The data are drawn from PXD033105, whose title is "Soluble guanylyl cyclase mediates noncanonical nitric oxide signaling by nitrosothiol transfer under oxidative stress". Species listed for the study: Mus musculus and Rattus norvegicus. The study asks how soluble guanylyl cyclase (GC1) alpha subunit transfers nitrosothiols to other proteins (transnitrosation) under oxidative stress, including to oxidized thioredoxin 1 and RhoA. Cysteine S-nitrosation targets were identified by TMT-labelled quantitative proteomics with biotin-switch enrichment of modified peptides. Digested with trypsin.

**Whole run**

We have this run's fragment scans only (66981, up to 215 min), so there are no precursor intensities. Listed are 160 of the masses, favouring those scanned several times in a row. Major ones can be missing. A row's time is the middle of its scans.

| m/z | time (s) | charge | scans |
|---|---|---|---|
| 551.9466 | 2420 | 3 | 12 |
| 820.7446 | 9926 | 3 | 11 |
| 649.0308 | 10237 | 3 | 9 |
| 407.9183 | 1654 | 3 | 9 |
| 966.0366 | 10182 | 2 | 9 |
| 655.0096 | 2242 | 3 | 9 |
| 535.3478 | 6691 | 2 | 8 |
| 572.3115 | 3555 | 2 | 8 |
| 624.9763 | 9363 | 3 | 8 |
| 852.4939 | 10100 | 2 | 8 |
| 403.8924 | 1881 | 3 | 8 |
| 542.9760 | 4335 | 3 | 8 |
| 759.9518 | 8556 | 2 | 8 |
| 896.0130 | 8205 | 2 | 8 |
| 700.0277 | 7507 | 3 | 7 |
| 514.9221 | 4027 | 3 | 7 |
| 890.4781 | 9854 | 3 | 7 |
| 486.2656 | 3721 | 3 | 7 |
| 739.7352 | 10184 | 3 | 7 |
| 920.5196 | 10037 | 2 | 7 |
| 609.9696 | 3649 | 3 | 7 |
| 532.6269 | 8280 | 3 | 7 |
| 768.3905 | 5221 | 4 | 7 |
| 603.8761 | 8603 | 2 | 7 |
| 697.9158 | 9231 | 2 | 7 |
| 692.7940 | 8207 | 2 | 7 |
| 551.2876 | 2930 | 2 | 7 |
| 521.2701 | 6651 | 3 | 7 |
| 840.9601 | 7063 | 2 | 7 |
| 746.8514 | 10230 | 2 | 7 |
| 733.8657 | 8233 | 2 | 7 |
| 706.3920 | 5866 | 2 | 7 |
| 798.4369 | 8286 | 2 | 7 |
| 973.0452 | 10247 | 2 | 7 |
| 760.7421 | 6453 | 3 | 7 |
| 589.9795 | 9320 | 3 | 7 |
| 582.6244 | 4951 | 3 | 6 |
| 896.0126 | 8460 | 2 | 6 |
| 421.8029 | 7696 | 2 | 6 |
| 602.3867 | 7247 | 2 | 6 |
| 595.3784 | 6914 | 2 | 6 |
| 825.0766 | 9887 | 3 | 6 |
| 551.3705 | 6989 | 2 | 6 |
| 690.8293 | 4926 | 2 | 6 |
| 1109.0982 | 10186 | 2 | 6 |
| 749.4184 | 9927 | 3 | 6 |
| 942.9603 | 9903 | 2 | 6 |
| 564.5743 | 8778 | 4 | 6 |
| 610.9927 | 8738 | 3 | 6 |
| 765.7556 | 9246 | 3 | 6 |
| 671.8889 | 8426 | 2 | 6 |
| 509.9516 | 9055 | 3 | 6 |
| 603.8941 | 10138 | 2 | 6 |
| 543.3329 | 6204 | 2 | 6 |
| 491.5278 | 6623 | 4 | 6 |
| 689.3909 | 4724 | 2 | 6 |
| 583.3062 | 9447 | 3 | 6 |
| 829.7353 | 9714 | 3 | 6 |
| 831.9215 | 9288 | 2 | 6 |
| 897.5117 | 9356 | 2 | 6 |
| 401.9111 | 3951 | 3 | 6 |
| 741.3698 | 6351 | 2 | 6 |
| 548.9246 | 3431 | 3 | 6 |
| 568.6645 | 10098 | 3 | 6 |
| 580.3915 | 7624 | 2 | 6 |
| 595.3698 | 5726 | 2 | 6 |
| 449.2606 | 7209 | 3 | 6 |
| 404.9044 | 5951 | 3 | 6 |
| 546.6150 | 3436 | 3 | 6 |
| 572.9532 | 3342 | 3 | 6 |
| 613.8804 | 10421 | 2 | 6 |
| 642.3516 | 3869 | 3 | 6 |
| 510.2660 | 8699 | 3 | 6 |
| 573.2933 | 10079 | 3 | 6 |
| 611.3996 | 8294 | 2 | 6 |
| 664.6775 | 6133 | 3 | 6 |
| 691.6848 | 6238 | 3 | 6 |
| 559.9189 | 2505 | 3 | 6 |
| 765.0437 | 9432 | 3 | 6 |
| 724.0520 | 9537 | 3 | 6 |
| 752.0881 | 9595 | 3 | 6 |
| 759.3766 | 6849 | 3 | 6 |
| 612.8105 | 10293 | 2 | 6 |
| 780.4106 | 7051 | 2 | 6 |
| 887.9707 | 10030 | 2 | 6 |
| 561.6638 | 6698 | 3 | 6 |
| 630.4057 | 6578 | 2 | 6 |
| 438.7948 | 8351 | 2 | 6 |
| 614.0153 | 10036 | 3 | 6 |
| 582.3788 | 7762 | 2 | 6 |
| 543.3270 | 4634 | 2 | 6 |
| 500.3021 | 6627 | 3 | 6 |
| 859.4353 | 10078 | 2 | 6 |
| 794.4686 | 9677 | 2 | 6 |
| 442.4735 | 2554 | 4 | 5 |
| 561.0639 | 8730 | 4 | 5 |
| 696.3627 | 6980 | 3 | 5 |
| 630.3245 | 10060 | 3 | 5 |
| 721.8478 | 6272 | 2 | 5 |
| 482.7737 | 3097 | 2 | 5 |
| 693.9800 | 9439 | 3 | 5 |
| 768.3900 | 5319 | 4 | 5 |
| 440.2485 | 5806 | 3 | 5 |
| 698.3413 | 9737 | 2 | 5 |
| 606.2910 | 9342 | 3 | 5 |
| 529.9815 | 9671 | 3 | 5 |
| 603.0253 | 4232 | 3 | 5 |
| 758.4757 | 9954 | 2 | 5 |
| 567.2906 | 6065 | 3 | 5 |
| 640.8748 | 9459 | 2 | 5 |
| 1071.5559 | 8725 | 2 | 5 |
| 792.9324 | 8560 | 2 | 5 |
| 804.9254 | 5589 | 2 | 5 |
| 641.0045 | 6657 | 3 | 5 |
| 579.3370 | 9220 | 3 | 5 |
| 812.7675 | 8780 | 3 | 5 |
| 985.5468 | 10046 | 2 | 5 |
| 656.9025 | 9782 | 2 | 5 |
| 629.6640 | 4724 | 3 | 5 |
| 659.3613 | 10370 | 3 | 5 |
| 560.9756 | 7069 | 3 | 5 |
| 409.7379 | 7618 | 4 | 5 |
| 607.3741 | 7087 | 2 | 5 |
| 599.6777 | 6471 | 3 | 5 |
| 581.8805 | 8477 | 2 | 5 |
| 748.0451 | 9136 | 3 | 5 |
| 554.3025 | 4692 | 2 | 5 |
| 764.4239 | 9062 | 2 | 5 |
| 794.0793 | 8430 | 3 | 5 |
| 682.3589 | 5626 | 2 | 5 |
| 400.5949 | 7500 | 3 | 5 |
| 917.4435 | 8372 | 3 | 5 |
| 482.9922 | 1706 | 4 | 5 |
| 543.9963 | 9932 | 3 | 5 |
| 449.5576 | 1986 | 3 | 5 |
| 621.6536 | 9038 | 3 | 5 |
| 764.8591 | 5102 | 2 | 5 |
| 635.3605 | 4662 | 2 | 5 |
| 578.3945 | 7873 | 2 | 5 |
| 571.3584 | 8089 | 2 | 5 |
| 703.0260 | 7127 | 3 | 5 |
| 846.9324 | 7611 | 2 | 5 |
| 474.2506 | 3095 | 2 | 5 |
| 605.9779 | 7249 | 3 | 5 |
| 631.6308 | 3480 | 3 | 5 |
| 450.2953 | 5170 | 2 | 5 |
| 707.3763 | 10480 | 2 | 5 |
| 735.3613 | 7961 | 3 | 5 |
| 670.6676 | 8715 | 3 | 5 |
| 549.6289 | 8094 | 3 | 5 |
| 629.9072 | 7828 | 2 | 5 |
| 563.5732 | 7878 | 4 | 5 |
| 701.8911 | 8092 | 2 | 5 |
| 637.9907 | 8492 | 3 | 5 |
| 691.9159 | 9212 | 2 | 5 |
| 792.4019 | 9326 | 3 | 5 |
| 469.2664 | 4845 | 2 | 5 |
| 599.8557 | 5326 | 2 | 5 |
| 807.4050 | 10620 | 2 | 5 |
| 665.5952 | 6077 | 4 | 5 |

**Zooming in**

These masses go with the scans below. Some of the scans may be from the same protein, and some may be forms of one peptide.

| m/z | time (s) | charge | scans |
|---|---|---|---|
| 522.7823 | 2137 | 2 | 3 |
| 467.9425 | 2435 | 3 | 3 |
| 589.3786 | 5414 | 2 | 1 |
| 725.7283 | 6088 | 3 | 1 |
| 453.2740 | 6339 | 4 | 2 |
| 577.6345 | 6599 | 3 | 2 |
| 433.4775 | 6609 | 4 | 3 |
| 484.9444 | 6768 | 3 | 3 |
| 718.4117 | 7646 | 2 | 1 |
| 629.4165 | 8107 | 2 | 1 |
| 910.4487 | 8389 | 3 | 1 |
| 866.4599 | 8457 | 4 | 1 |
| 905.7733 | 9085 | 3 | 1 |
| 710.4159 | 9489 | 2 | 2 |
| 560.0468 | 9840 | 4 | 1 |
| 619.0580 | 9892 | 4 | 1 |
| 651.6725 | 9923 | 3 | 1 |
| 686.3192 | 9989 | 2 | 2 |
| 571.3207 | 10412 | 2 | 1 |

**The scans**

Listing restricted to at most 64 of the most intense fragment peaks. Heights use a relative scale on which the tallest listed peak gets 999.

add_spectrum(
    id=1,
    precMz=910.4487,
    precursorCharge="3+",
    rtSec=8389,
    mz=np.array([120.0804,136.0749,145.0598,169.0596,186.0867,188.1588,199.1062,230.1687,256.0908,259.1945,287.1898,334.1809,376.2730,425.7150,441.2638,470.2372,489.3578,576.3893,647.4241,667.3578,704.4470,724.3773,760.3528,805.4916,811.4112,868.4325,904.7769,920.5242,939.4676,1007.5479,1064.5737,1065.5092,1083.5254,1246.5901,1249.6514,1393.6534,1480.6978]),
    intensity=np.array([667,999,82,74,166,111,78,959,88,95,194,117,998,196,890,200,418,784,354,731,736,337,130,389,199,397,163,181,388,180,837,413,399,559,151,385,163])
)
Sequence: [+229.1629]-GPGPEGSGAGSYFSGQGSDTGASLK[+229.1629]
Posterior probability: 0.99
Other possibilities: none in contention
Protein: Transcription factor JunB (Junb, P24898, Rattus norvegicus)
Ion assignments:
m/z 136.0749: imm. Y
m/z 376.2730: y1
m/z 230.1687: tag ion
m/z 441.2638: b3
m/z 1064.5737: y9
m/z 576.3893: y3
m/z 704.4470: y5
m/z 667.3578: b5
m/z 120.0804: imm. F
m/z 1246.5901: b12
m/z 489.3578: y2
m/z 1065.5092: b11-H2O
m/z 1083.5254: b11
m/z 868.4325: b8
m/z 805.4916: y6
m/z 939.4676: b9
m/z 1393.6534: b13
m/z 647.4241: y4
m/z 724.3773: b6
m/z 811.4112: b7
m/z 287.1898: b1
m/z 920.5242: y7
m/z 1007.5479: y8
m/z 186.0867: int GQ
m/z 904.7769: precursor-NH3^3
m/z 1249.6514: y11
m/z 259.1945: a1
m/z 145.0598: int GS

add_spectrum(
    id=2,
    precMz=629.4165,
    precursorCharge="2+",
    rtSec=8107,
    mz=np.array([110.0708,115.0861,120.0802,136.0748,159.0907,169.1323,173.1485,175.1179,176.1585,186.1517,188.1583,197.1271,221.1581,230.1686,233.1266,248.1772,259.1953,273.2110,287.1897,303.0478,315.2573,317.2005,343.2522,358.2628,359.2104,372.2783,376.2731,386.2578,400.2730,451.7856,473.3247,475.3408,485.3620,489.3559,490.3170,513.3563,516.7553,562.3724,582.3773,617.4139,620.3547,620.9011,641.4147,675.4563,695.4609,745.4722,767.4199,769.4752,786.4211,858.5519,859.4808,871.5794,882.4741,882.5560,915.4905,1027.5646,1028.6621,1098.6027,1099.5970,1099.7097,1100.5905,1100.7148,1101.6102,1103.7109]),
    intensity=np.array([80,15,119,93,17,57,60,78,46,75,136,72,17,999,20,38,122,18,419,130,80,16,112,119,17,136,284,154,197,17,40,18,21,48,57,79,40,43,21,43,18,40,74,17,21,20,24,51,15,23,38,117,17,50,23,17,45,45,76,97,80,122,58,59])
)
Sequence: [+229.1629]-GLLQQIK[+229.1629]
Posterior probability: 0.99
Other possibilities: none in contention
Protein: Alpha-1,3-mannosyl-glycoprotein 2-beta-N-acetylglucosaminyltransferase (Mgat1, Q09325, Rattus norvegicus)
Ion assignments:
m/z 230.1686: tag ion
m/z 287.1897: b1
m/z 376.2731: y1
m/z 400.2730: b2
m/z 372.2783: a2
m/z 259.1953: a1
m/z 358.2628: y1-H2O
m/z 513.3563: b3
m/z 641.4147: b4
m/z 769.4752: b5
m/z 882.5560: b6
m/z 489.3559: y2
m/z 617.4139: y3
m/z 620.9011: precursor-NH3^2
m/z 858.5519: y5
m/z 485.3620: a3
m/z 745.4722: y4

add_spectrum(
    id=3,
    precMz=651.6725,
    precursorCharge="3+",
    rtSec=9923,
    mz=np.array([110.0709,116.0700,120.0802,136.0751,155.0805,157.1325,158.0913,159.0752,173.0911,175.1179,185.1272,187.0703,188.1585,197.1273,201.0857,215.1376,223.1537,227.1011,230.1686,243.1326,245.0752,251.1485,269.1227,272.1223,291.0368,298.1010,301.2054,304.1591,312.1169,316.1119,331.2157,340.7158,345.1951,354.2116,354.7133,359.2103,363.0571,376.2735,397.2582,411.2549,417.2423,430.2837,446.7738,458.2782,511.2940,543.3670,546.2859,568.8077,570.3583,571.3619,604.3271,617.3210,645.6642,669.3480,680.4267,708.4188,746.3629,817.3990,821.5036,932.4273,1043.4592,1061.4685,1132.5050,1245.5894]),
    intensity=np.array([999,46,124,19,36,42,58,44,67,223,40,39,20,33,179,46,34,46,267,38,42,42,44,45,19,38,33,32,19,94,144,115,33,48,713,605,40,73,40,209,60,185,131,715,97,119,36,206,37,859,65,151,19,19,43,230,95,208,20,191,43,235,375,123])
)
Sequence: [+229.1629]-EVIHLAEDAEAELER
Posterior probability: 0.99
Other possibilities: none in contention
Protein: Alpha-1,3-mannosyl-glycoprotein 2-beta-N-acetylglucosaminyltransferase (Mgat1, Q09325, Rattus norvegicus)
Ion assignments:
m/z 110.0709: imm. H
m/z 571.3619: b3
m/z 458.2782: b2
m/z 354.7133: b4^2
m/z 359.2103: b1
m/z 1132.5050: y10
m/z 230.1686: tag ion
m/z 1061.4685: y9
m/z 708.4188: b4
m/z 175.1179: y1
m/z 411.2549: b5^2
m/z 817.3990: y7
m/z 568.8077: b8^2
m/z 932.4273: y8
m/z 430.2837: a2
m/z 201.0857: int AE
m/z 617.3210: y5
m/z 331.2157: a1
m/z 446.7738: b6^2
m/z 1245.5894: y11
m/z 543.3670: a3
m/z 511.2940: b7^2
m/z 746.3629: y6
m/z 316.1119: int AED
m/z 173.0911: int AE-CO
m/z 604.3271: b9^2
m/z 417.2423: y3
m/z 158.0913: y1-NH3
m/z 215.1376: int EL-CO
m/z 272.1223: int AEA
m/z 159.0752: int DA-CO
m/z 680.4267: a4
m/z 1043.4592: y9-H2O
m/z 245.0752: int ED
m/z 251.1485: int IH
m/z 157.1325: int LA-CO
m/z 185.1272: int LA
m/z 187.0703: int DA
m/z 243.1326: int EL
m/z 298.1010: int AED-H2O
m/z 546.2859: y4
m/z 223.1537: int IH-CO
m/z 304.1591: y2
m/z 821.5036: b5
m/z 645.6642: precursor-H2O^3

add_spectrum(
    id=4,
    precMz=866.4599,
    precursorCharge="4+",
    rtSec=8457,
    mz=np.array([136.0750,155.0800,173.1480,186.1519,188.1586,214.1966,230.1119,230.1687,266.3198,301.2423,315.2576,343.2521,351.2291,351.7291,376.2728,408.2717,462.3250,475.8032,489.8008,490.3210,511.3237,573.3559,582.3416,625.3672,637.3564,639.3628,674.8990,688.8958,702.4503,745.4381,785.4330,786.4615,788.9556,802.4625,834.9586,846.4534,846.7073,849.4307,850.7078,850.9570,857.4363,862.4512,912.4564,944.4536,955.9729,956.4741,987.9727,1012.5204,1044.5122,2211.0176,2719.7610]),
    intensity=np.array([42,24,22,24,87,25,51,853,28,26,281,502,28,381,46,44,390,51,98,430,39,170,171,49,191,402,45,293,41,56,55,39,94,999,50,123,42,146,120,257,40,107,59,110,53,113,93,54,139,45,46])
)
Sequence: [+229.1629]-K[+229.1629]DLYANNVLSGGTTM[+15.9949]YPGIADRM[+15.9949]QK[+229.1629]
Posterior probability: 0.90
Other possibilities: none in contention
Protein: Actin, aortic smooth muscle (Acta2, P62738, Rattus norvegicus) (or a close relative)
Ion assignments:
m/z 230.1687: tag ion
m/z 639.3628: b7^2
m/z 351.7291: b2^2
m/z 688.8958: b8^2
m/z 582.3416: b6^2
m/z 489.8008: b4^2
m/z 788.9556: b10^2
m/z 745.4381: b9^2
m/z 376.2728: y1
m/z 408.2717: b3^2
m/z 136.0750: imm. Y
m/z 702.4503: b2

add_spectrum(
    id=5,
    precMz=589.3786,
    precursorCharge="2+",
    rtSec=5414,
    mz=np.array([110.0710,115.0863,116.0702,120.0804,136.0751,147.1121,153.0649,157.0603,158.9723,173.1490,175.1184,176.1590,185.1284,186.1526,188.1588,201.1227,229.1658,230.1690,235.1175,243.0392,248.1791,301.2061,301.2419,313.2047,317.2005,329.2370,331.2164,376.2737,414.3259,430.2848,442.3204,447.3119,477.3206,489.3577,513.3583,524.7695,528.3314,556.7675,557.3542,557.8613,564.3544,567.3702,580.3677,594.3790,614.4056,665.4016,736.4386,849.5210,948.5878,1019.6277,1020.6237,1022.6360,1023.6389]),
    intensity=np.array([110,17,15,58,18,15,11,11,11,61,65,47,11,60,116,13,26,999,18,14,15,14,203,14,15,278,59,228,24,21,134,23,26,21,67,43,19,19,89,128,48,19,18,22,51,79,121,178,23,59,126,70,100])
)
Sequence: [+229.1629]-VIATSTK[+229.1629]
Posterior probability: 0.70
Other possibilities: [+229.1629]-VLATSTK[+229.1629], probability 0.30
Protein: Large ribosomal subunit protein eL6 (Rpl6, P21533, Rattus norvegicus) (or a close relative)
Ion assignments (top candidate):
m/z 230.1690: tag ion
m/z 329.2370: b1
m/z 376.2737: y1
m/z 301.2419: a1
m/z 849.5210: y6
m/z 442.3204: b2
m/z 736.4386: y5
m/z 665.4016: y4
m/z 513.3583: b3
m/z 614.4056: b4
m/z 564.3544: y3
m/z 477.3206: y2
m/z 414.3259: a2

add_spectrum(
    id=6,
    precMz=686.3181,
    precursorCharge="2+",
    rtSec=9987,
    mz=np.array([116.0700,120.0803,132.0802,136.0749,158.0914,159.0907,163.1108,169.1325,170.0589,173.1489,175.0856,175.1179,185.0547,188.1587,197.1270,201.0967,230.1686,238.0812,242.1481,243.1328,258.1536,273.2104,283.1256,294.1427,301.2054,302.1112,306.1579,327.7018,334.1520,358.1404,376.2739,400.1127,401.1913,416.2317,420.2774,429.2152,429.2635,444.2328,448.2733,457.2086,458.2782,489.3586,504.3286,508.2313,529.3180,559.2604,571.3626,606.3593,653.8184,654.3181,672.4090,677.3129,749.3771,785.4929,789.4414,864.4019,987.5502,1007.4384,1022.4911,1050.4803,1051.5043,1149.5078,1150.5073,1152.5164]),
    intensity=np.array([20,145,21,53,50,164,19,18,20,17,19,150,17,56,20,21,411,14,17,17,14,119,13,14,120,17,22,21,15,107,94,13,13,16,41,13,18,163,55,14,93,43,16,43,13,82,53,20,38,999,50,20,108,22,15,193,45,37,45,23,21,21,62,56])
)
Sequence: [+229.1629]-AFWDDWM[+15.9949]R
Posterior probability: 0.99
Other possibilities: none in contention
Protein: Alpha-1,3-mannosyl-glycoprotein 2-beta-N-acetylglucosaminyltransferase (Mgat1, Q09325, Rattus norvegicus)
Ion assignments:
m/z 654.3181: precursor-CH4SO^2
m/z 230.1686: tag ion
m/z 864.4019: b5
m/z 159.0907: imm. W
m/z 444.2328: y3-CH4SO
m/z 175.1179: y1
m/z 120.0803: imm. F
m/z 301.2054: b1
m/z 273.2104: a1
m/z 749.3771: b4
m/z 559.2604: y4-CH4SO
m/z 448.2733: b2
m/z 158.0914: y1-NH3
m/z 1022.4911: a6
m/z 508.2313: y3
m/z 420.2774: a2
m/z 1050.4803: b6
m/z 677.3129: precursor-H2O^2
m/z 606.3593: a3
m/z 258.1536: y2-CH4SO

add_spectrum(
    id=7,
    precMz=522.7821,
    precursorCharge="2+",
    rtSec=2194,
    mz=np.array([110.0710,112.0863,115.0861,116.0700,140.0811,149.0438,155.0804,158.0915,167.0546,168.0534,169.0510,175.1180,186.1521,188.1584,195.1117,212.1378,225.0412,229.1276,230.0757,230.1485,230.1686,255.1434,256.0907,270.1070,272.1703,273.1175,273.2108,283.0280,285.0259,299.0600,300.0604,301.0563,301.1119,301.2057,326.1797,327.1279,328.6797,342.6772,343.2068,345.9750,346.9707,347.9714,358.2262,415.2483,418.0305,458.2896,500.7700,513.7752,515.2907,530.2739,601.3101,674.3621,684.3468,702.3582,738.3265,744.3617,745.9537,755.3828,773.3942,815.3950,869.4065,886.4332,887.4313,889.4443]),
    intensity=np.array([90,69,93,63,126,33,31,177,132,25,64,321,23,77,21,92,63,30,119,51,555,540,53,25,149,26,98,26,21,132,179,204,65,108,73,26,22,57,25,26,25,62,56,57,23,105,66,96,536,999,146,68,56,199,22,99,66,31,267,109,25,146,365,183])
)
Sequence: [+229.1629]-AGGDATAPR
Posterior probability: 0.99
Other possibilities: none in contention
Protein: Large ribosomal subunit protein eL6 (Rpl6, P21533, Rattus norvegicus)
Ion assignments:
m/z 530.2739: b4
m/z 230.1686: tag ion
m/z 255.1434: y2-NH3
m/z 515.2907: y5
m/z 175.1180: y1
m/z 773.3942: b7
m/z 702.3582: b6
m/z 158.0915: y1-NH3
m/z 272.1703: y2
m/z 601.3101: b5
m/z 230.0757: int GGD
m/z 301.2057: b1
m/z 744.3617: y8
m/z 273.2108: a1
m/z 513.7752: precursor-H2O^2
m/z 326.1797: y3-NH3
m/z 112.0863: imm. R-NH3
m/z 674.3621: a6
m/z 301.1119: int GGDA
m/z 415.2483: b3
m/z 684.3468: b6-H2O
m/z 358.2262: b2
m/z 755.3828: b7-H2O
m/z 343.2068: y3

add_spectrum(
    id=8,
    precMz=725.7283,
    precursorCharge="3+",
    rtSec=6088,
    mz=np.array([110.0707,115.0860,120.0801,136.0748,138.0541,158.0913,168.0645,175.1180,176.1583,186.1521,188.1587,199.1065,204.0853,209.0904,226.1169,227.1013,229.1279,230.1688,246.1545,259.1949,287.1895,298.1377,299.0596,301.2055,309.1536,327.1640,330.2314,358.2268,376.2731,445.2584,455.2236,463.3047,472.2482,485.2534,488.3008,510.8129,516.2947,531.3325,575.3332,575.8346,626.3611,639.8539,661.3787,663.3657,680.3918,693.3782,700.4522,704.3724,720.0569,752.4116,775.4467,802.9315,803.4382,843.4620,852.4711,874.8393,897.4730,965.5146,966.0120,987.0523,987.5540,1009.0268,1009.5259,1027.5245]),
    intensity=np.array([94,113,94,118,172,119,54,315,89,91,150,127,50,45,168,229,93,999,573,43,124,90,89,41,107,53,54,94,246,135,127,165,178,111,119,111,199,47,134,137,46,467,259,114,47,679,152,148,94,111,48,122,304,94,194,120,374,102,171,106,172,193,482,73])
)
Sequence: [+229.1629]-GASAFK[+229.1629]EEPQTVPEAR
Posterior probability: 0.99
Other possibilities: none in contention
Protein: Transcription factor JunB (Junb, P24898, Rattus norvegicus)
Ion assignments:
m/z 230.1688: tag ion
m/z 246.1545: y2
m/z 639.8539: b8^2
m/z 897.4730: y8
m/z 175.1180: y1
m/z 516.2947: b4
m/z 852.4711: b12^2
m/z 472.2482: y4
m/z 966.0120: b14^2 M+1
m/z 575.8346: b7^2 M+1
m/z 445.2584: b3
m/z 575.3332: b7^2
m/z 455.2236: y4-NH3
m/z 287.1895: b1
m/z 802.9315: b11^2
m/z 488.3008: a4
m/z 158.0913: y1-NH3
m/z 663.3657: b5
m/z 752.4116: b10^2
m/z 510.8129: b6^2
m/z 309.1536: int PQT-H2O
m/z 965.5146: b14^2
m/z 120.0801: imm. F
m/z 720.0569: precursor-NH3^3
m/z 358.2268: b2
m/z 843.4620: b12-H2O^2
m/z 229.1279: y2-NH3
m/z 298.1377: int PEA
m/z 330.2314: a2
m/z 327.1640: int PQT
m/z 259.1949: a1

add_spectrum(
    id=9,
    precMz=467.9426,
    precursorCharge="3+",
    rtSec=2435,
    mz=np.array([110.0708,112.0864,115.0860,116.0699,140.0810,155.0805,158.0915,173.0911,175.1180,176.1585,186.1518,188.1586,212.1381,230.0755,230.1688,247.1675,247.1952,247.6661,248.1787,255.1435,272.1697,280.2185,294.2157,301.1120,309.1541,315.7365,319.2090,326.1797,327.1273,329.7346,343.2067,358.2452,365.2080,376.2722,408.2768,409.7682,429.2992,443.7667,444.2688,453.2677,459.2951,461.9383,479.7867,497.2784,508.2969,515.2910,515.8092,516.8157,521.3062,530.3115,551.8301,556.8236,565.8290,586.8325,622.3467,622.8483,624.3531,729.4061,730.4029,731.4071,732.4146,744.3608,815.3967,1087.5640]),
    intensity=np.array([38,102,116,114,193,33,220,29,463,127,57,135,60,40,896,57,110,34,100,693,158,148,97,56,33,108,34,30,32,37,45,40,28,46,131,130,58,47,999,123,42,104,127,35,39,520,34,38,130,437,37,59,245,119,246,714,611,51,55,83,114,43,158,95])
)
Compared with scan 7, this peptide measures about 357.26 Da heavier. The peaks in common include that scan's y1, y2, y3, y5 and y8.
Sequence: [+229.1629]-K[+229.1629]AGGDATAPR
Posterior probability: 0.99
Other possibilities: none in contention
Protein: Large ribosomal subunit protein eL6 (Rpl6, P21533, Rattus norvegicus)
Ion assignments:
m/z 444.2688: b5^2
m/z 230.1688: tag ion
m/z 255.1435: y2-NH3
m/z 515.2910: y5
m/z 175.1180: y1
m/z 530.3115: b7^2
m/z 565.8290: b8^2
m/z 158.0915: y1-NH3
m/z 815.3967: y9
m/z 272.1697: y2
m/z 521.3062: b7-H2O^2
m/z 479.7867: b6^2
m/z 461.9383: precursor-H2O^3
m/z 112.0864: imm. R-NH3
m/z 294.2157: b1^2
m/z 556.8236: b8-H2O^2
m/z 301.1120: int AGGD
m/z 343.2067: y3
m/z 744.3608: y8
m/z 358.2452: b3^2
m/z 230.0755: int GGD
m/z 329.7346: b2^2
m/z 497.2784: y5-H2O
m/z 155.0805: int AT-H2O
m/z 326.1797: y3-NH3
m/z 173.0911: int AT

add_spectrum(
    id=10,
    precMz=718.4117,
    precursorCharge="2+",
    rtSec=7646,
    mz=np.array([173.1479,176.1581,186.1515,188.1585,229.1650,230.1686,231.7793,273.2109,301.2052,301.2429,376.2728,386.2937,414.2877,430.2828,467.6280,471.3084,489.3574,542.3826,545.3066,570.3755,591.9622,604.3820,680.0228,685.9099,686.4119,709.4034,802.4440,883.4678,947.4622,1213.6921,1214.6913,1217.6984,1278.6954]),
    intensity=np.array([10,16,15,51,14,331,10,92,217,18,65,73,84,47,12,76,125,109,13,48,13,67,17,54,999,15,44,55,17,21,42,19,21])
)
Sequence: [+229.1629]-ALGVM[+15.9949]DDLK[+229.1629]
Posterior probability: 0.99
Other possibilities: none in contention
Protein: Alpha-1,3-mannosyl-glycoprotein 2-beta-N-acetylglucosaminyltransferase (Mgat1, Q09325, Rattus norvegicus)
Ion assignments:
m/z 686.4119: precursor-CH4SO^2
m/z 230.1686: tag ion
m/z 301.2052: b1
m/z 489.3574: y2
m/z 542.3826: a4
m/z 273.2109: a1
m/z 414.2877: b2
m/z 471.3084: b3
m/z 386.2937: a2
m/z 604.3820: y3
m/z 376.2728: y1
m/z 883.4678: b7-CH4SO
m/z 570.3755: b4
m/z 802.4440: y5-CH4SO
m/z 947.4622: b7
m/z 709.4034: precursor-H2O^2

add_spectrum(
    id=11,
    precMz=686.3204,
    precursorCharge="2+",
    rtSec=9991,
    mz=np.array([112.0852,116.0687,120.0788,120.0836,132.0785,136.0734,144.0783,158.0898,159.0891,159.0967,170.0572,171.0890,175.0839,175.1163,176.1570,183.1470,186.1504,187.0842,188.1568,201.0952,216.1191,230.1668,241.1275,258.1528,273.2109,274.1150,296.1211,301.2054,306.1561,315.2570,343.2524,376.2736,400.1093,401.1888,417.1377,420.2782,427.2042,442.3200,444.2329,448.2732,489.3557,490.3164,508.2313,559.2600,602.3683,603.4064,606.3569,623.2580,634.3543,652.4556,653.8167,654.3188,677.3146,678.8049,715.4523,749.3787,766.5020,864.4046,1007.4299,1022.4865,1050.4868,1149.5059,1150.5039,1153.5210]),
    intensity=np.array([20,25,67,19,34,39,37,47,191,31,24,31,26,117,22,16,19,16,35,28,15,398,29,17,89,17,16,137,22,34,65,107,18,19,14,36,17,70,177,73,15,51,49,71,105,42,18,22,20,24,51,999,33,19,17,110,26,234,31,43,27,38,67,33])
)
Same precursor as scan 6 and at about the same time. Shared peaks include scan 6's b1, b2, b4, b5, b6, y1 and y3.
Sequence: [+229.1629]-AFWDDWM[+15.9949]R
Posterior probability: 0.99
Other possibilities: none in contention
Protein: Alpha-1,3-mannosyl-glycoprotein 2-beta-N-acetylglucosaminyltransferase (Mgat1, Q09325, Rattus norvegicus)
Ion assignments:
m/z 654.3188: precursor-CH4SO^2
m/z 230.1668: tag ion
m/z 864.4046: b5
m/z 159.0891: imm. W
m/z 444.2329: y3-CH4SO
m/z 301.2054: b1
m/z 175.1163: y1
m/z 749.3787: b4
m/z 273.2109: a1
m/z 448.2732: b2
m/z 559.2600: y4-CH4SO
m/z 120.0788: imm. F
m/z 508.2313: y3
m/z 158.0898: y1-NH3
m/z 1022.4865: a6
m/z 420.2782: a2
m/z 677.3146: precursor-H2O^2
m/z 1007.4299: y7-CH4SO
m/z 1050.4868: b6
m/z 623.2580: y4
m/z 112.0852: imm. R-NH3
m/z 634.3543: b3
m/z 606.3569: a3
m/z 258.1528: y2-CH4SO
m/z 417.1377: int WDD

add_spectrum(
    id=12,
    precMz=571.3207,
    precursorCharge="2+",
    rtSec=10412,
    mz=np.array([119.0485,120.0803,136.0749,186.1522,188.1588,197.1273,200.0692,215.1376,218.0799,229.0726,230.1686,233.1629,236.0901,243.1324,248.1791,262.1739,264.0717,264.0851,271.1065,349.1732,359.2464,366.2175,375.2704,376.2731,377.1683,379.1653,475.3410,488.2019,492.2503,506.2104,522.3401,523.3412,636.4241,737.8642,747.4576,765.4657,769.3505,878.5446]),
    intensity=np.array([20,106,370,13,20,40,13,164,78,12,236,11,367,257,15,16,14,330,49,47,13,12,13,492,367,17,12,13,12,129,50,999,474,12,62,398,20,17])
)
Sequence: [+229.1629]-VPPLERSD
Posterior probability: 0.60
Other possibilities: none in contention
Protein: RCG27479 (rCG_27479, A6K7A9, Rattus norvegicus), if the peptide is right
Ion assignments:
m/z 523.3412: b3
m/z 636.4241: b4
m/z 765.4657: b5
m/z 230.1686: tag ion
m/z 506.2104: y4
m/z 747.4576: b5-H2O
m/z 488.2019: y4-H2O

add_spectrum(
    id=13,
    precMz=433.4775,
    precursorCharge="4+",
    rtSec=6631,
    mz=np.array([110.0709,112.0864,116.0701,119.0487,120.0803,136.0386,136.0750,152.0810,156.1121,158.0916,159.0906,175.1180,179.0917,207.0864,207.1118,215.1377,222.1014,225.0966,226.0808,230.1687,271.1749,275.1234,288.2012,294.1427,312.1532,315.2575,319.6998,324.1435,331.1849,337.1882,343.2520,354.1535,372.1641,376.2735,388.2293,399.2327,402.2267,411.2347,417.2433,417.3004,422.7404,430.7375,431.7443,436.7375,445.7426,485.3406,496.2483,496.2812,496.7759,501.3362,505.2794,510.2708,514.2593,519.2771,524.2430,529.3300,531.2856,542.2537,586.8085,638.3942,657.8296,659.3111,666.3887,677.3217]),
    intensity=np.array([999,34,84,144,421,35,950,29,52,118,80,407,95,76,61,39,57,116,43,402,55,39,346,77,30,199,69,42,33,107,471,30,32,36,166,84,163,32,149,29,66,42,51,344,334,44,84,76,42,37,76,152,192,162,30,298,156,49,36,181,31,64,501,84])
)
Sequence: [+229.1629]-IWHHSFYNELR
Posterior probability: 0.99
Other possibilities: none in contention
Protein: Actin, aortic smooth muscle (Acta2, P62738, Rattus norvegicus) (or a close relative)
Ion assignments:
m/z 110.0709: imm. H
m/z 136.0750: imm. Y
m/z 666.3887: b3
m/z 343.2520: b1
m/z 120.0803: imm. F
m/z 175.1180: y1
m/z 230.1687: tag ion
m/z 288.2012: y2
m/z 436.7375: b5-H2O^2
m/z 445.7426: b5^2
m/z 529.3300: b2
m/z 315.2575: a1
m/z 514.2593: y4-NH3
m/z 638.3942: a3
m/z 402.2267: b4^2
m/z 519.2771: b6^2
m/z 531.2856: y4
m/z 510.2708: b6-H2O^2
m/z 417.2433: y3
m/z 158.0916: y1-NH3
m/z 225.0966: int HS
m/z 677.3217: y5-NH3
m/z 399.2327: y3-H2O
m/z 159.0906: imm. W
m/z 207.0864: int HS-H2O
m/z 271.1749: y2-NH3
m/z 324.1435: int WH
m/z 275.1234: int HH
m/z 501.3362: a2
m/z 112.0864: imm. R-NH3
m/z 372.1641: int HSF
m/z 657.8296: b8^2
m/z 354.1535: int HSF-H2O

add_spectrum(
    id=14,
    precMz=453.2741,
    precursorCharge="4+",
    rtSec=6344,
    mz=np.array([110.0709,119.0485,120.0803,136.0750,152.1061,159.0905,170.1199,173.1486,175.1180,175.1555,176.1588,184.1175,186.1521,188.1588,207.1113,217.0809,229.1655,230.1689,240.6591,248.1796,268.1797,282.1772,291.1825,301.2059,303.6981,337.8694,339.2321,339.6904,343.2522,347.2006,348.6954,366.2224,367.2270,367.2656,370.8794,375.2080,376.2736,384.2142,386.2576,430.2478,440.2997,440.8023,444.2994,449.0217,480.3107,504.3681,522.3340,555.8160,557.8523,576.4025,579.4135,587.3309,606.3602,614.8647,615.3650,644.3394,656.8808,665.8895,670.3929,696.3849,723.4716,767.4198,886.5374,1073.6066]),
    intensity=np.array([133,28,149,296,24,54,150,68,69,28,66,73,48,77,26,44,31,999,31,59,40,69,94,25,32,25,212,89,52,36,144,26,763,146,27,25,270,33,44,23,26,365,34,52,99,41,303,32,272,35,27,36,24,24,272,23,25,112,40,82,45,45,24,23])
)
Sequence: [+229.1629]-HLTDAYFK[+229.1629]K[+229.1629]
Posterior probability: 0.99
Other possibilities: none in contention
Protein: Large ribosomal subunit protein eL6 (Rpl6, P21533, Rattus norvegicus)
Ion assignments:
m/z 230.1689: tag ion
m/z 367.2270: b1
m/z 440.8023: y3^2
m/z 522.3340: y4^2
m/z 136.0750: imm. Y
m/z 615.3650: y6^2
m/z 557.8523: y5^2
m/z 376.2736: y1
m/z 339.2321: a1
m/z 120.0803: imm. F
m/z 367.2656: y2^2
m/z 348.6954: b4^2
m/z 110.0709: imm. H
m/z 665.8895: y7^2
m/z 480.3107: b2
m/z 291.1825: b3^2
m/z 339.6904: b4-H2O^2
m/z 696.3849: b4
m/z 184.1175: b1^2
m/z 282.1772: b3-H2O^2
m/z 449.0217: precursor-NH3^4
m/z 767.4198: b5
m/z 217.0809: int TD
m/z 384.2142: b5^2
m/z 240.6591: b2^2
m/z 375.2080: b5-H2O^2
m/z 656.8808: y7-H2O^2
m/z 606.3602: y6-H2O^2

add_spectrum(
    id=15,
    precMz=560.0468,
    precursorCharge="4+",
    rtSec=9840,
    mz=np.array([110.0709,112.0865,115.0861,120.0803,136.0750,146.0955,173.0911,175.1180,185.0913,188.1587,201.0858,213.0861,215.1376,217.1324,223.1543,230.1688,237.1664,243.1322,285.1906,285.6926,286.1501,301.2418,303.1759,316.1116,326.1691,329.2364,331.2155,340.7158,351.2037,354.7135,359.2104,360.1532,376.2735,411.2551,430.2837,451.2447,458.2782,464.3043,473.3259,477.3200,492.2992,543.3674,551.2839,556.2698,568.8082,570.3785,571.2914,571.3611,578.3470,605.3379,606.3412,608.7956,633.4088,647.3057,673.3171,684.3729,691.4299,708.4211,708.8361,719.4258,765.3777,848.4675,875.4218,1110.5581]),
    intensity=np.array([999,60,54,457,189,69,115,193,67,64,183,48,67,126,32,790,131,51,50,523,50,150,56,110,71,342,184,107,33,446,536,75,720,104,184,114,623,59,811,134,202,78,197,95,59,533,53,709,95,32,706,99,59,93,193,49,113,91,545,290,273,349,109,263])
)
Relative to scan 3, the neutral mass is about 284.16 Da heavier. Recurring here: scan 3's b1, b2, b3, b4, b4^2, b5^2, b8^2 and y1.
Sequence: [+229.1629]-EVIHLAEDAEAELERQR
Posterior probability: 0.99
Other possibilities: none in contention
Protein: Alpha-1,3-mannosyl-glycoprotein 2-beta-N-acetylglucosaminyltransferase (Mgat1, Q09325, Rattus norvegicus)
Ion assignments:
m/z 110.0709: imm. H
m/z 230.1688: tag ion
m/z 571.3611: b3
m/z 458.2782: b2
m/z 708.8361: y12^2
m/z 359.2104: b1
m/z 354.7135: b4^2
m/z 765.3777: y13^2
m/z 551.2839: y9^2
m/z 175.1180: y1
m/z 673.3171: y11^2
m/z 430.2837: a2
m/z 331.2155: a1
m/z 201.0858: int AE
m/z 173.0911: int AE-CO
m/z 451.2447: y7^2
m/z 316.1116: int AED
m/z 411.2551: b5^2
m/z 608.7956: y10^2
m/z 556.2698: y14^3
m/z 708.4211: b4
m/z 543.3674: a3
m/z 215.1376: int EL-CO
m/z 112.0865: imm. R-NH3
m/z 568.8082: b8^2
m/z 303.1759: y2
m/z 571.2914: y4-NH3
m/z 243.1322: int EL
m/z 286.1501: y2-NH3
m/z 684.3729: y5-NH3
m/z 351.2037: y5^2

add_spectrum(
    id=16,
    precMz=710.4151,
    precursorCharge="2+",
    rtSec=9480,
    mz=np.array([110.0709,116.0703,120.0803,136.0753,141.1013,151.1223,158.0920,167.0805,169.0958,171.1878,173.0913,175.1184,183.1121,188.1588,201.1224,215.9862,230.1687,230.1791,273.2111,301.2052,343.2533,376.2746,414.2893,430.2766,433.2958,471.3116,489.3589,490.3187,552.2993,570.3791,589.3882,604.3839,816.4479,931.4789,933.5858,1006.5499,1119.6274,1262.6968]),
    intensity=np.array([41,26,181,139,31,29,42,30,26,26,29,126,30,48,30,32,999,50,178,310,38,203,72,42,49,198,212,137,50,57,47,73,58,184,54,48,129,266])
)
Compared with scan 10, this peptide measures about 15.99 Da lighter. The peaks in common include scan 10's b1, b2, b3, b4, y1, y2 and y3. Moved by the same mass: scan 10's b7 to 931.4789.
Sequence: [+229.1629]-ALGVMDDLK[+229.1629]
Posterior probability: 0.99
Other possibilities: none in contention
Protein: Alpha-1,3-mannosyl-glycoprotein 2-beta-N-acetylglucosaminyltransferase (Mgat1, Q09325, Rattus norvegicus)
Ion assignments:
m/z 230.1687: tag ion
m/z 301.2052: b1
m/z 489.3589: y2
m/z 376.2746: y1
m/z 471.3116: b3
m/z 931.4789: b7
m/z 273.2111: a1
m/z 1119.6274: y8
m/z 604.3839: y3
m/z 414.2893: b2
m/z 816.4479: b6
m/z 570.3791: b4
m/z 1006.5499: y7

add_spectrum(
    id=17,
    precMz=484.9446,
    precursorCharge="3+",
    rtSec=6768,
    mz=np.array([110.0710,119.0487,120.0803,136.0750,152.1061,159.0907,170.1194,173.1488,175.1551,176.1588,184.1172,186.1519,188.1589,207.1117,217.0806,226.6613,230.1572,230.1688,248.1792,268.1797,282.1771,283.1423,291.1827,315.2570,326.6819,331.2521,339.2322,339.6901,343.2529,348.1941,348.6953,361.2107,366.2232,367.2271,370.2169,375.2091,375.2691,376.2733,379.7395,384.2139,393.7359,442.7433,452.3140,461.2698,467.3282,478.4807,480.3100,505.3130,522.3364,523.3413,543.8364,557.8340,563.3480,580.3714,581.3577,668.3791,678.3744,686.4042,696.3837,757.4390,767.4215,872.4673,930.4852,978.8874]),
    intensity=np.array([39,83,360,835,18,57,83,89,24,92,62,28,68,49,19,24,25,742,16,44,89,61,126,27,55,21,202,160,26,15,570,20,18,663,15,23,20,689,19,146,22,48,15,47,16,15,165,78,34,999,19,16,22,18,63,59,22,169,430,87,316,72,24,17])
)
Relative to scan 14, this peptide measures about 357.26 Da lighter. Recurring here: that scan's b1^2, b2, b3^2, b4, b4^2, b5, b5^2 and y1.
Sequence: [+229.1629]-HLTDAYFK[+229.1629]
Posterior probability: 0.99
Other possibilities: none in contention
Protein: Large ribosomal subunit protein eL6 (Rpl6, P21533, Rattus norvegicus)
Ion assignments:
m/z 523.3413: y2
m/z 136.0750: imm. Y
m/z 230.1688: tag ion
m/z 376.2733: y1
m/z 367.2271: b1
m/z 348.6953: b4^2
m/z 696.3837: b4
m/z 120.0803: imm. F
m/z 767.4215: b5
m/z 339.2322: a1
m/z 686.4042: y3
m/z 480.3100: b2
m/z 339.6901: b4-H2O^2
m/z 384.2139: b5^2
m/z 291.1827: b3^2
m/z 282.1771: b3-H2O^2
m/z 757.4390: y4
m/z 872.4673: y5
m/z 581.3577: b3
m/z 184.1172: b1^2
m/z 110.0710: imm. H
m/z 930.4852: b6
m/z 375.2091: b5-H2O^2
m/z 563.3480: b3-H2O
m/z 678.3744: b4-H2O
m/z 217.0806: int TD
m/z 452.3140: a2

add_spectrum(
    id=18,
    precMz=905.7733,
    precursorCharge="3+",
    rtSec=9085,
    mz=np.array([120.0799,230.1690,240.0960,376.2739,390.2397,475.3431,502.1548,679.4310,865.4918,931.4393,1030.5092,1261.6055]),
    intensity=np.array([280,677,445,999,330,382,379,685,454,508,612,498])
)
Sequence: [+229.1629]-GGGSGGGTGGGVTEEQEGFADGFVK[+229.1629]
Posterior probability: 0.90
Other possibilities: none in contention
Protein: Transcription factor JunB (Junb, P24898, Rattus norvegicus)
Ion assignments:
m/z 376.2739: y1
m/z 679.4310: y4
m/z 230.1690: tag ion
m/z 1030.5092: b12
m/z 931.4393: b11
m/z 865.4918: y6
m/z 475.3431: y2
m/z 120.0799: imm. F

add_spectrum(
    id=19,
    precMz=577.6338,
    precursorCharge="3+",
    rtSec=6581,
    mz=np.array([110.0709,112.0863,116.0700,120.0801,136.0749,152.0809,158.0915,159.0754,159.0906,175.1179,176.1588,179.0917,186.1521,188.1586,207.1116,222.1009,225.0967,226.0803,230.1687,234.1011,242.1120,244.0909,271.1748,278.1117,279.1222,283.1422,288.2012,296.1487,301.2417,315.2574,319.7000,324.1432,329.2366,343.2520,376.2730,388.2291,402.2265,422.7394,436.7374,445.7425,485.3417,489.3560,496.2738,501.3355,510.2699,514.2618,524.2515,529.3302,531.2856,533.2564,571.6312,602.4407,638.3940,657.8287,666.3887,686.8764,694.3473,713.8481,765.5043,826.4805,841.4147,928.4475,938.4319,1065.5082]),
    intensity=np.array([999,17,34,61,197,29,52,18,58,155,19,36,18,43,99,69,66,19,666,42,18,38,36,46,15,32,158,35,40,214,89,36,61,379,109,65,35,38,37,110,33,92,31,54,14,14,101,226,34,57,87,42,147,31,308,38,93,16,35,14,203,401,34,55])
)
Same neutral mass as scan 13, at another charge. Shared peaks include that scan's b2, b3, b4^2, b5^2, b8^2, y1, y2 and y4.
Sequence: [+229.1629]-IWHHSFYNELR
Posterior probability: 0.99
Other possibilities: none in contention
Protein: Actin, aortic smooth muscle (Acta2, P62738, Rattus norvegicus) (or a close relative)
Ion assignments:
m/z 110.0709: imm. H
m/z 230.1687: tag ion
m/z 928.4475: y7
m/z 343.2520: b1
m/z 666.3887: b3
m/z 529.3302: b2
m/z 315.2574: a1
m/z 841.4147: y6
m/z 136.0749: imm. Y
m/z 288.2012: y2
m/z 175.1179: y1
m/z 638.3940: a3
m/z 445.7425: b5^2
m/z 524.2515: y8-H2O^2
m/z 694.3473: y5
m/z 571.6312: precursor-H2O^3
m/z 225.0967: int HS
m/z 120.0801: imm. F
m/z 159.0906: imm. W
m/z 533.2564: y8^2
m/z 1065.5082: y8
m/z 501.3355: a2
m/z 158.0915: y1-NH3
m/z 278.1117: int YN
m/z 244.0909: int NE
m/z 436.7374: b5-H2O^2
m/z 271.1748: y2-NH3
m/z 324.1432: int WH
m/z 296.1487: int WH-CO
m/z 402.2265: b4^2
m/z 531.2856: y4
m/z 657.8287: b8^2
m/z 226.0803: int NE-H2O
m/z 112.0863: imm. R-NH3
m/z 510.2699: b6-H2O^2
m/z 514.2618: y4-NH3

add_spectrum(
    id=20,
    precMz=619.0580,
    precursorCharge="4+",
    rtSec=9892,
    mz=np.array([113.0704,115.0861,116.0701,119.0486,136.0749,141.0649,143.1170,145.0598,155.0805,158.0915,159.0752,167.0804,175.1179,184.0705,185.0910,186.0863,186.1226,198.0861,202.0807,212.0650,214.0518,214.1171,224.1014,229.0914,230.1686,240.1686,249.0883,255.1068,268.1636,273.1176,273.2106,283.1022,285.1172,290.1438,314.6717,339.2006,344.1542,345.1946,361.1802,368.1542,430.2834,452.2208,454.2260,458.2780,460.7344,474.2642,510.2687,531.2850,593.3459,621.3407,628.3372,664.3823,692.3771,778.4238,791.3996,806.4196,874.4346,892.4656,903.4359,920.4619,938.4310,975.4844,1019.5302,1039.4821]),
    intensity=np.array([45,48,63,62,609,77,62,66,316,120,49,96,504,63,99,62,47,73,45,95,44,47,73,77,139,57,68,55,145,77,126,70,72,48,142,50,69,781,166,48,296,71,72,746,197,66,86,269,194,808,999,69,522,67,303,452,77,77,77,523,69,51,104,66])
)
Sequence: [+229.1629]-DLYANNVLSGGTTM[+15.9949]YPGIADR
Posterior probability: 0.99
Other possibilities: none in contention
Protein: Actin, aortic smooth muscle (Acta2, P62738, Rattus norvegicus) (or a close relative)
Ion assignments:
m/z 628.3372: y6
m/z 621.3407: b3
m/z 345.1946: b1
m/z 458.2780: b2
m/z 136.0749: imm. Y
m/z 920.4619: b6
m/z 692.3771: b4
m/z 175.1179: y1
m/z 806.4196: b5
m/z 155.0805: int PG
m/z 791.3996: y7
m/z 430.2834: a2
m/z 531.2850: y5
m/z 593.3459: a3
m/z 361.1802: y3
m/z 268.1636: int PGI
m/z 314.6717: y6^2
m/z 230.1686: tag ion
m/z 158.0915: y1-NH3
m/z 1019.5302: b7
m/z 892.4656: a6
m/z 229.0914: int NN
m/z 874.4346: y8-CH4SO
m/z 273.1176: y2-NH3
m/z 903.4359: b6-NH3
m/z 141.0649: int GT-H2O
m/z 454.2260: int PGIAD
m/z 344.1542: y3-NH3
m/z 664.3823: a4
m/z 938.4310: y8
m/z 249.0883: int TM[+15.9949]
m/z 778.4238: a5
m/z 1039.4821: y9
m/z 474.2642: y4
m/z 145.0598: int SG
m/z 184.0705: int SGG-H2O
m/z 186.0863: int AN
m/z 975.4844: y9-CH4SO
m/z 339.2006: int PGIA
m/z 159.0752: int GT
m/z 290.1438: y2
m/z 186.1226: int NV-CO
m/z 214.1171: int NV
m/z 202.0807: int SGG

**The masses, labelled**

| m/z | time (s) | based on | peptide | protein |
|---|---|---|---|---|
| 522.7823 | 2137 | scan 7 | [+229.1629]-AGGDATAPR | Rpl6 |
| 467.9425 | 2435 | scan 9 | [+229.1629]-K[+229.1629]AGGDATAPR | Rpl6 |
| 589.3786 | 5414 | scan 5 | [+229.1629]-VIATSTK[+229.1629] (I or L uncertain) | Rpl6 (or a close relative) |
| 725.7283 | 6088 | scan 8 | [+229.1629]-GASAFK[+229.1629]EEPQTVPEAR | Junb |
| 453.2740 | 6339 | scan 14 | [+229.1629]-HLTDAYFK[+229.1629]K[+229.1629] | Rpl6 |
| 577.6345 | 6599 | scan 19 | [+229.1629]-IWHHSFYNELR | Acta2 (or a close relative) |
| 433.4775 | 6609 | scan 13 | [+229.1629]-IWHHSFYNELR | Acta2 (or a close relative) |
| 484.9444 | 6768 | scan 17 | [+229.1629]-HLTDAYFK[+229.1629] | Rpl6 |
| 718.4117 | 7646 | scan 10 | [+229.1629]-ALGVM[+15.9949]DDLK[+229.1629] | Mgat1 |
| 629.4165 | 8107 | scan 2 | [+229.1629]-GLLQQIK[+229.1629] | Mgat1 |
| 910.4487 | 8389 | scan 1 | [+229.1629]-GPGPEGSGAGSYFSGQGSDTGASLK[+229.1629] | Junb |
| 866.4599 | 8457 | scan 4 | [+229.1629]-K[+229.1629]DLYANNVLSGGTTM[+15.9949]YPGIADRM[+15.9949]QK[+229.1629] | Acta2 (or a close relative) |
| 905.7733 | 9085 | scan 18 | [+229.1629]-GGGSGGGTGGGVTEEQEGFADGFVK[+229.1629] | Junb |
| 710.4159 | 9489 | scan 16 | [+229.1629]-ALGVMDDLK[+229.1629] | Mgat1 |
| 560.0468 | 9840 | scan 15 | [+229.1629]-EVIHLAEDAEAELERQR | Mgat1 |
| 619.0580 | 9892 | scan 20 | [+229.1629]-DLYANNVLSGGTTM[+15.9949]YPGIADR | Acta2 (or a close relative) |
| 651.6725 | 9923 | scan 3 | [+229.1629]-EVIHLAEDAEAELER | Mgat1 |
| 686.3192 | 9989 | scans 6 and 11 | [+229.1629]-AFWDDWM[+15.9949]R | Mgat1 |
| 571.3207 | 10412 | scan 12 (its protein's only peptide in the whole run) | [+229.1629]-VPPLERSD (uncertain) | RCG27479 (A6K7A9), if the peptide is right (rests on one peptide) |

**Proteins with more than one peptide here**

- Scans 1, 8 and 18: 3 peptides of Transcription factor JunB (Junb, P24898, Rattus norvegicus). These scans cover residues 57-81, 114-138 and 232-247 of its 344 residues.
- Scans 2, 3, 6, 10, 11, 15 and 16: 5 peptides of Alpha-1,3-mannosyl-glycoprotein 2-beta-N-acetylglucosaminyltransferase (Mgat1, Q09325, Rattus norvegicus). These scans cover residues 53-76, 288-295 and 402-410 of its 447 residues.
- Scans 4, 13, 19 and 20: 3 peptides of Actin, aortic smooth muscle (Acta2, P62738, Rattus norvegicus). These scans cover residues 87-97 and 293-317 of its 377 residues. Each could also come from a close relative.
- Scans 5, 7, 9, 14 and 17: 5 peptides of Large ribosomal subunit protein eL6 (Rpl6, P21533, Rattus norvegicus). These scans cover residues 20-29, 204-210 and 221-229 of its 298 residues. 1 of the peptides could also come from a close relative.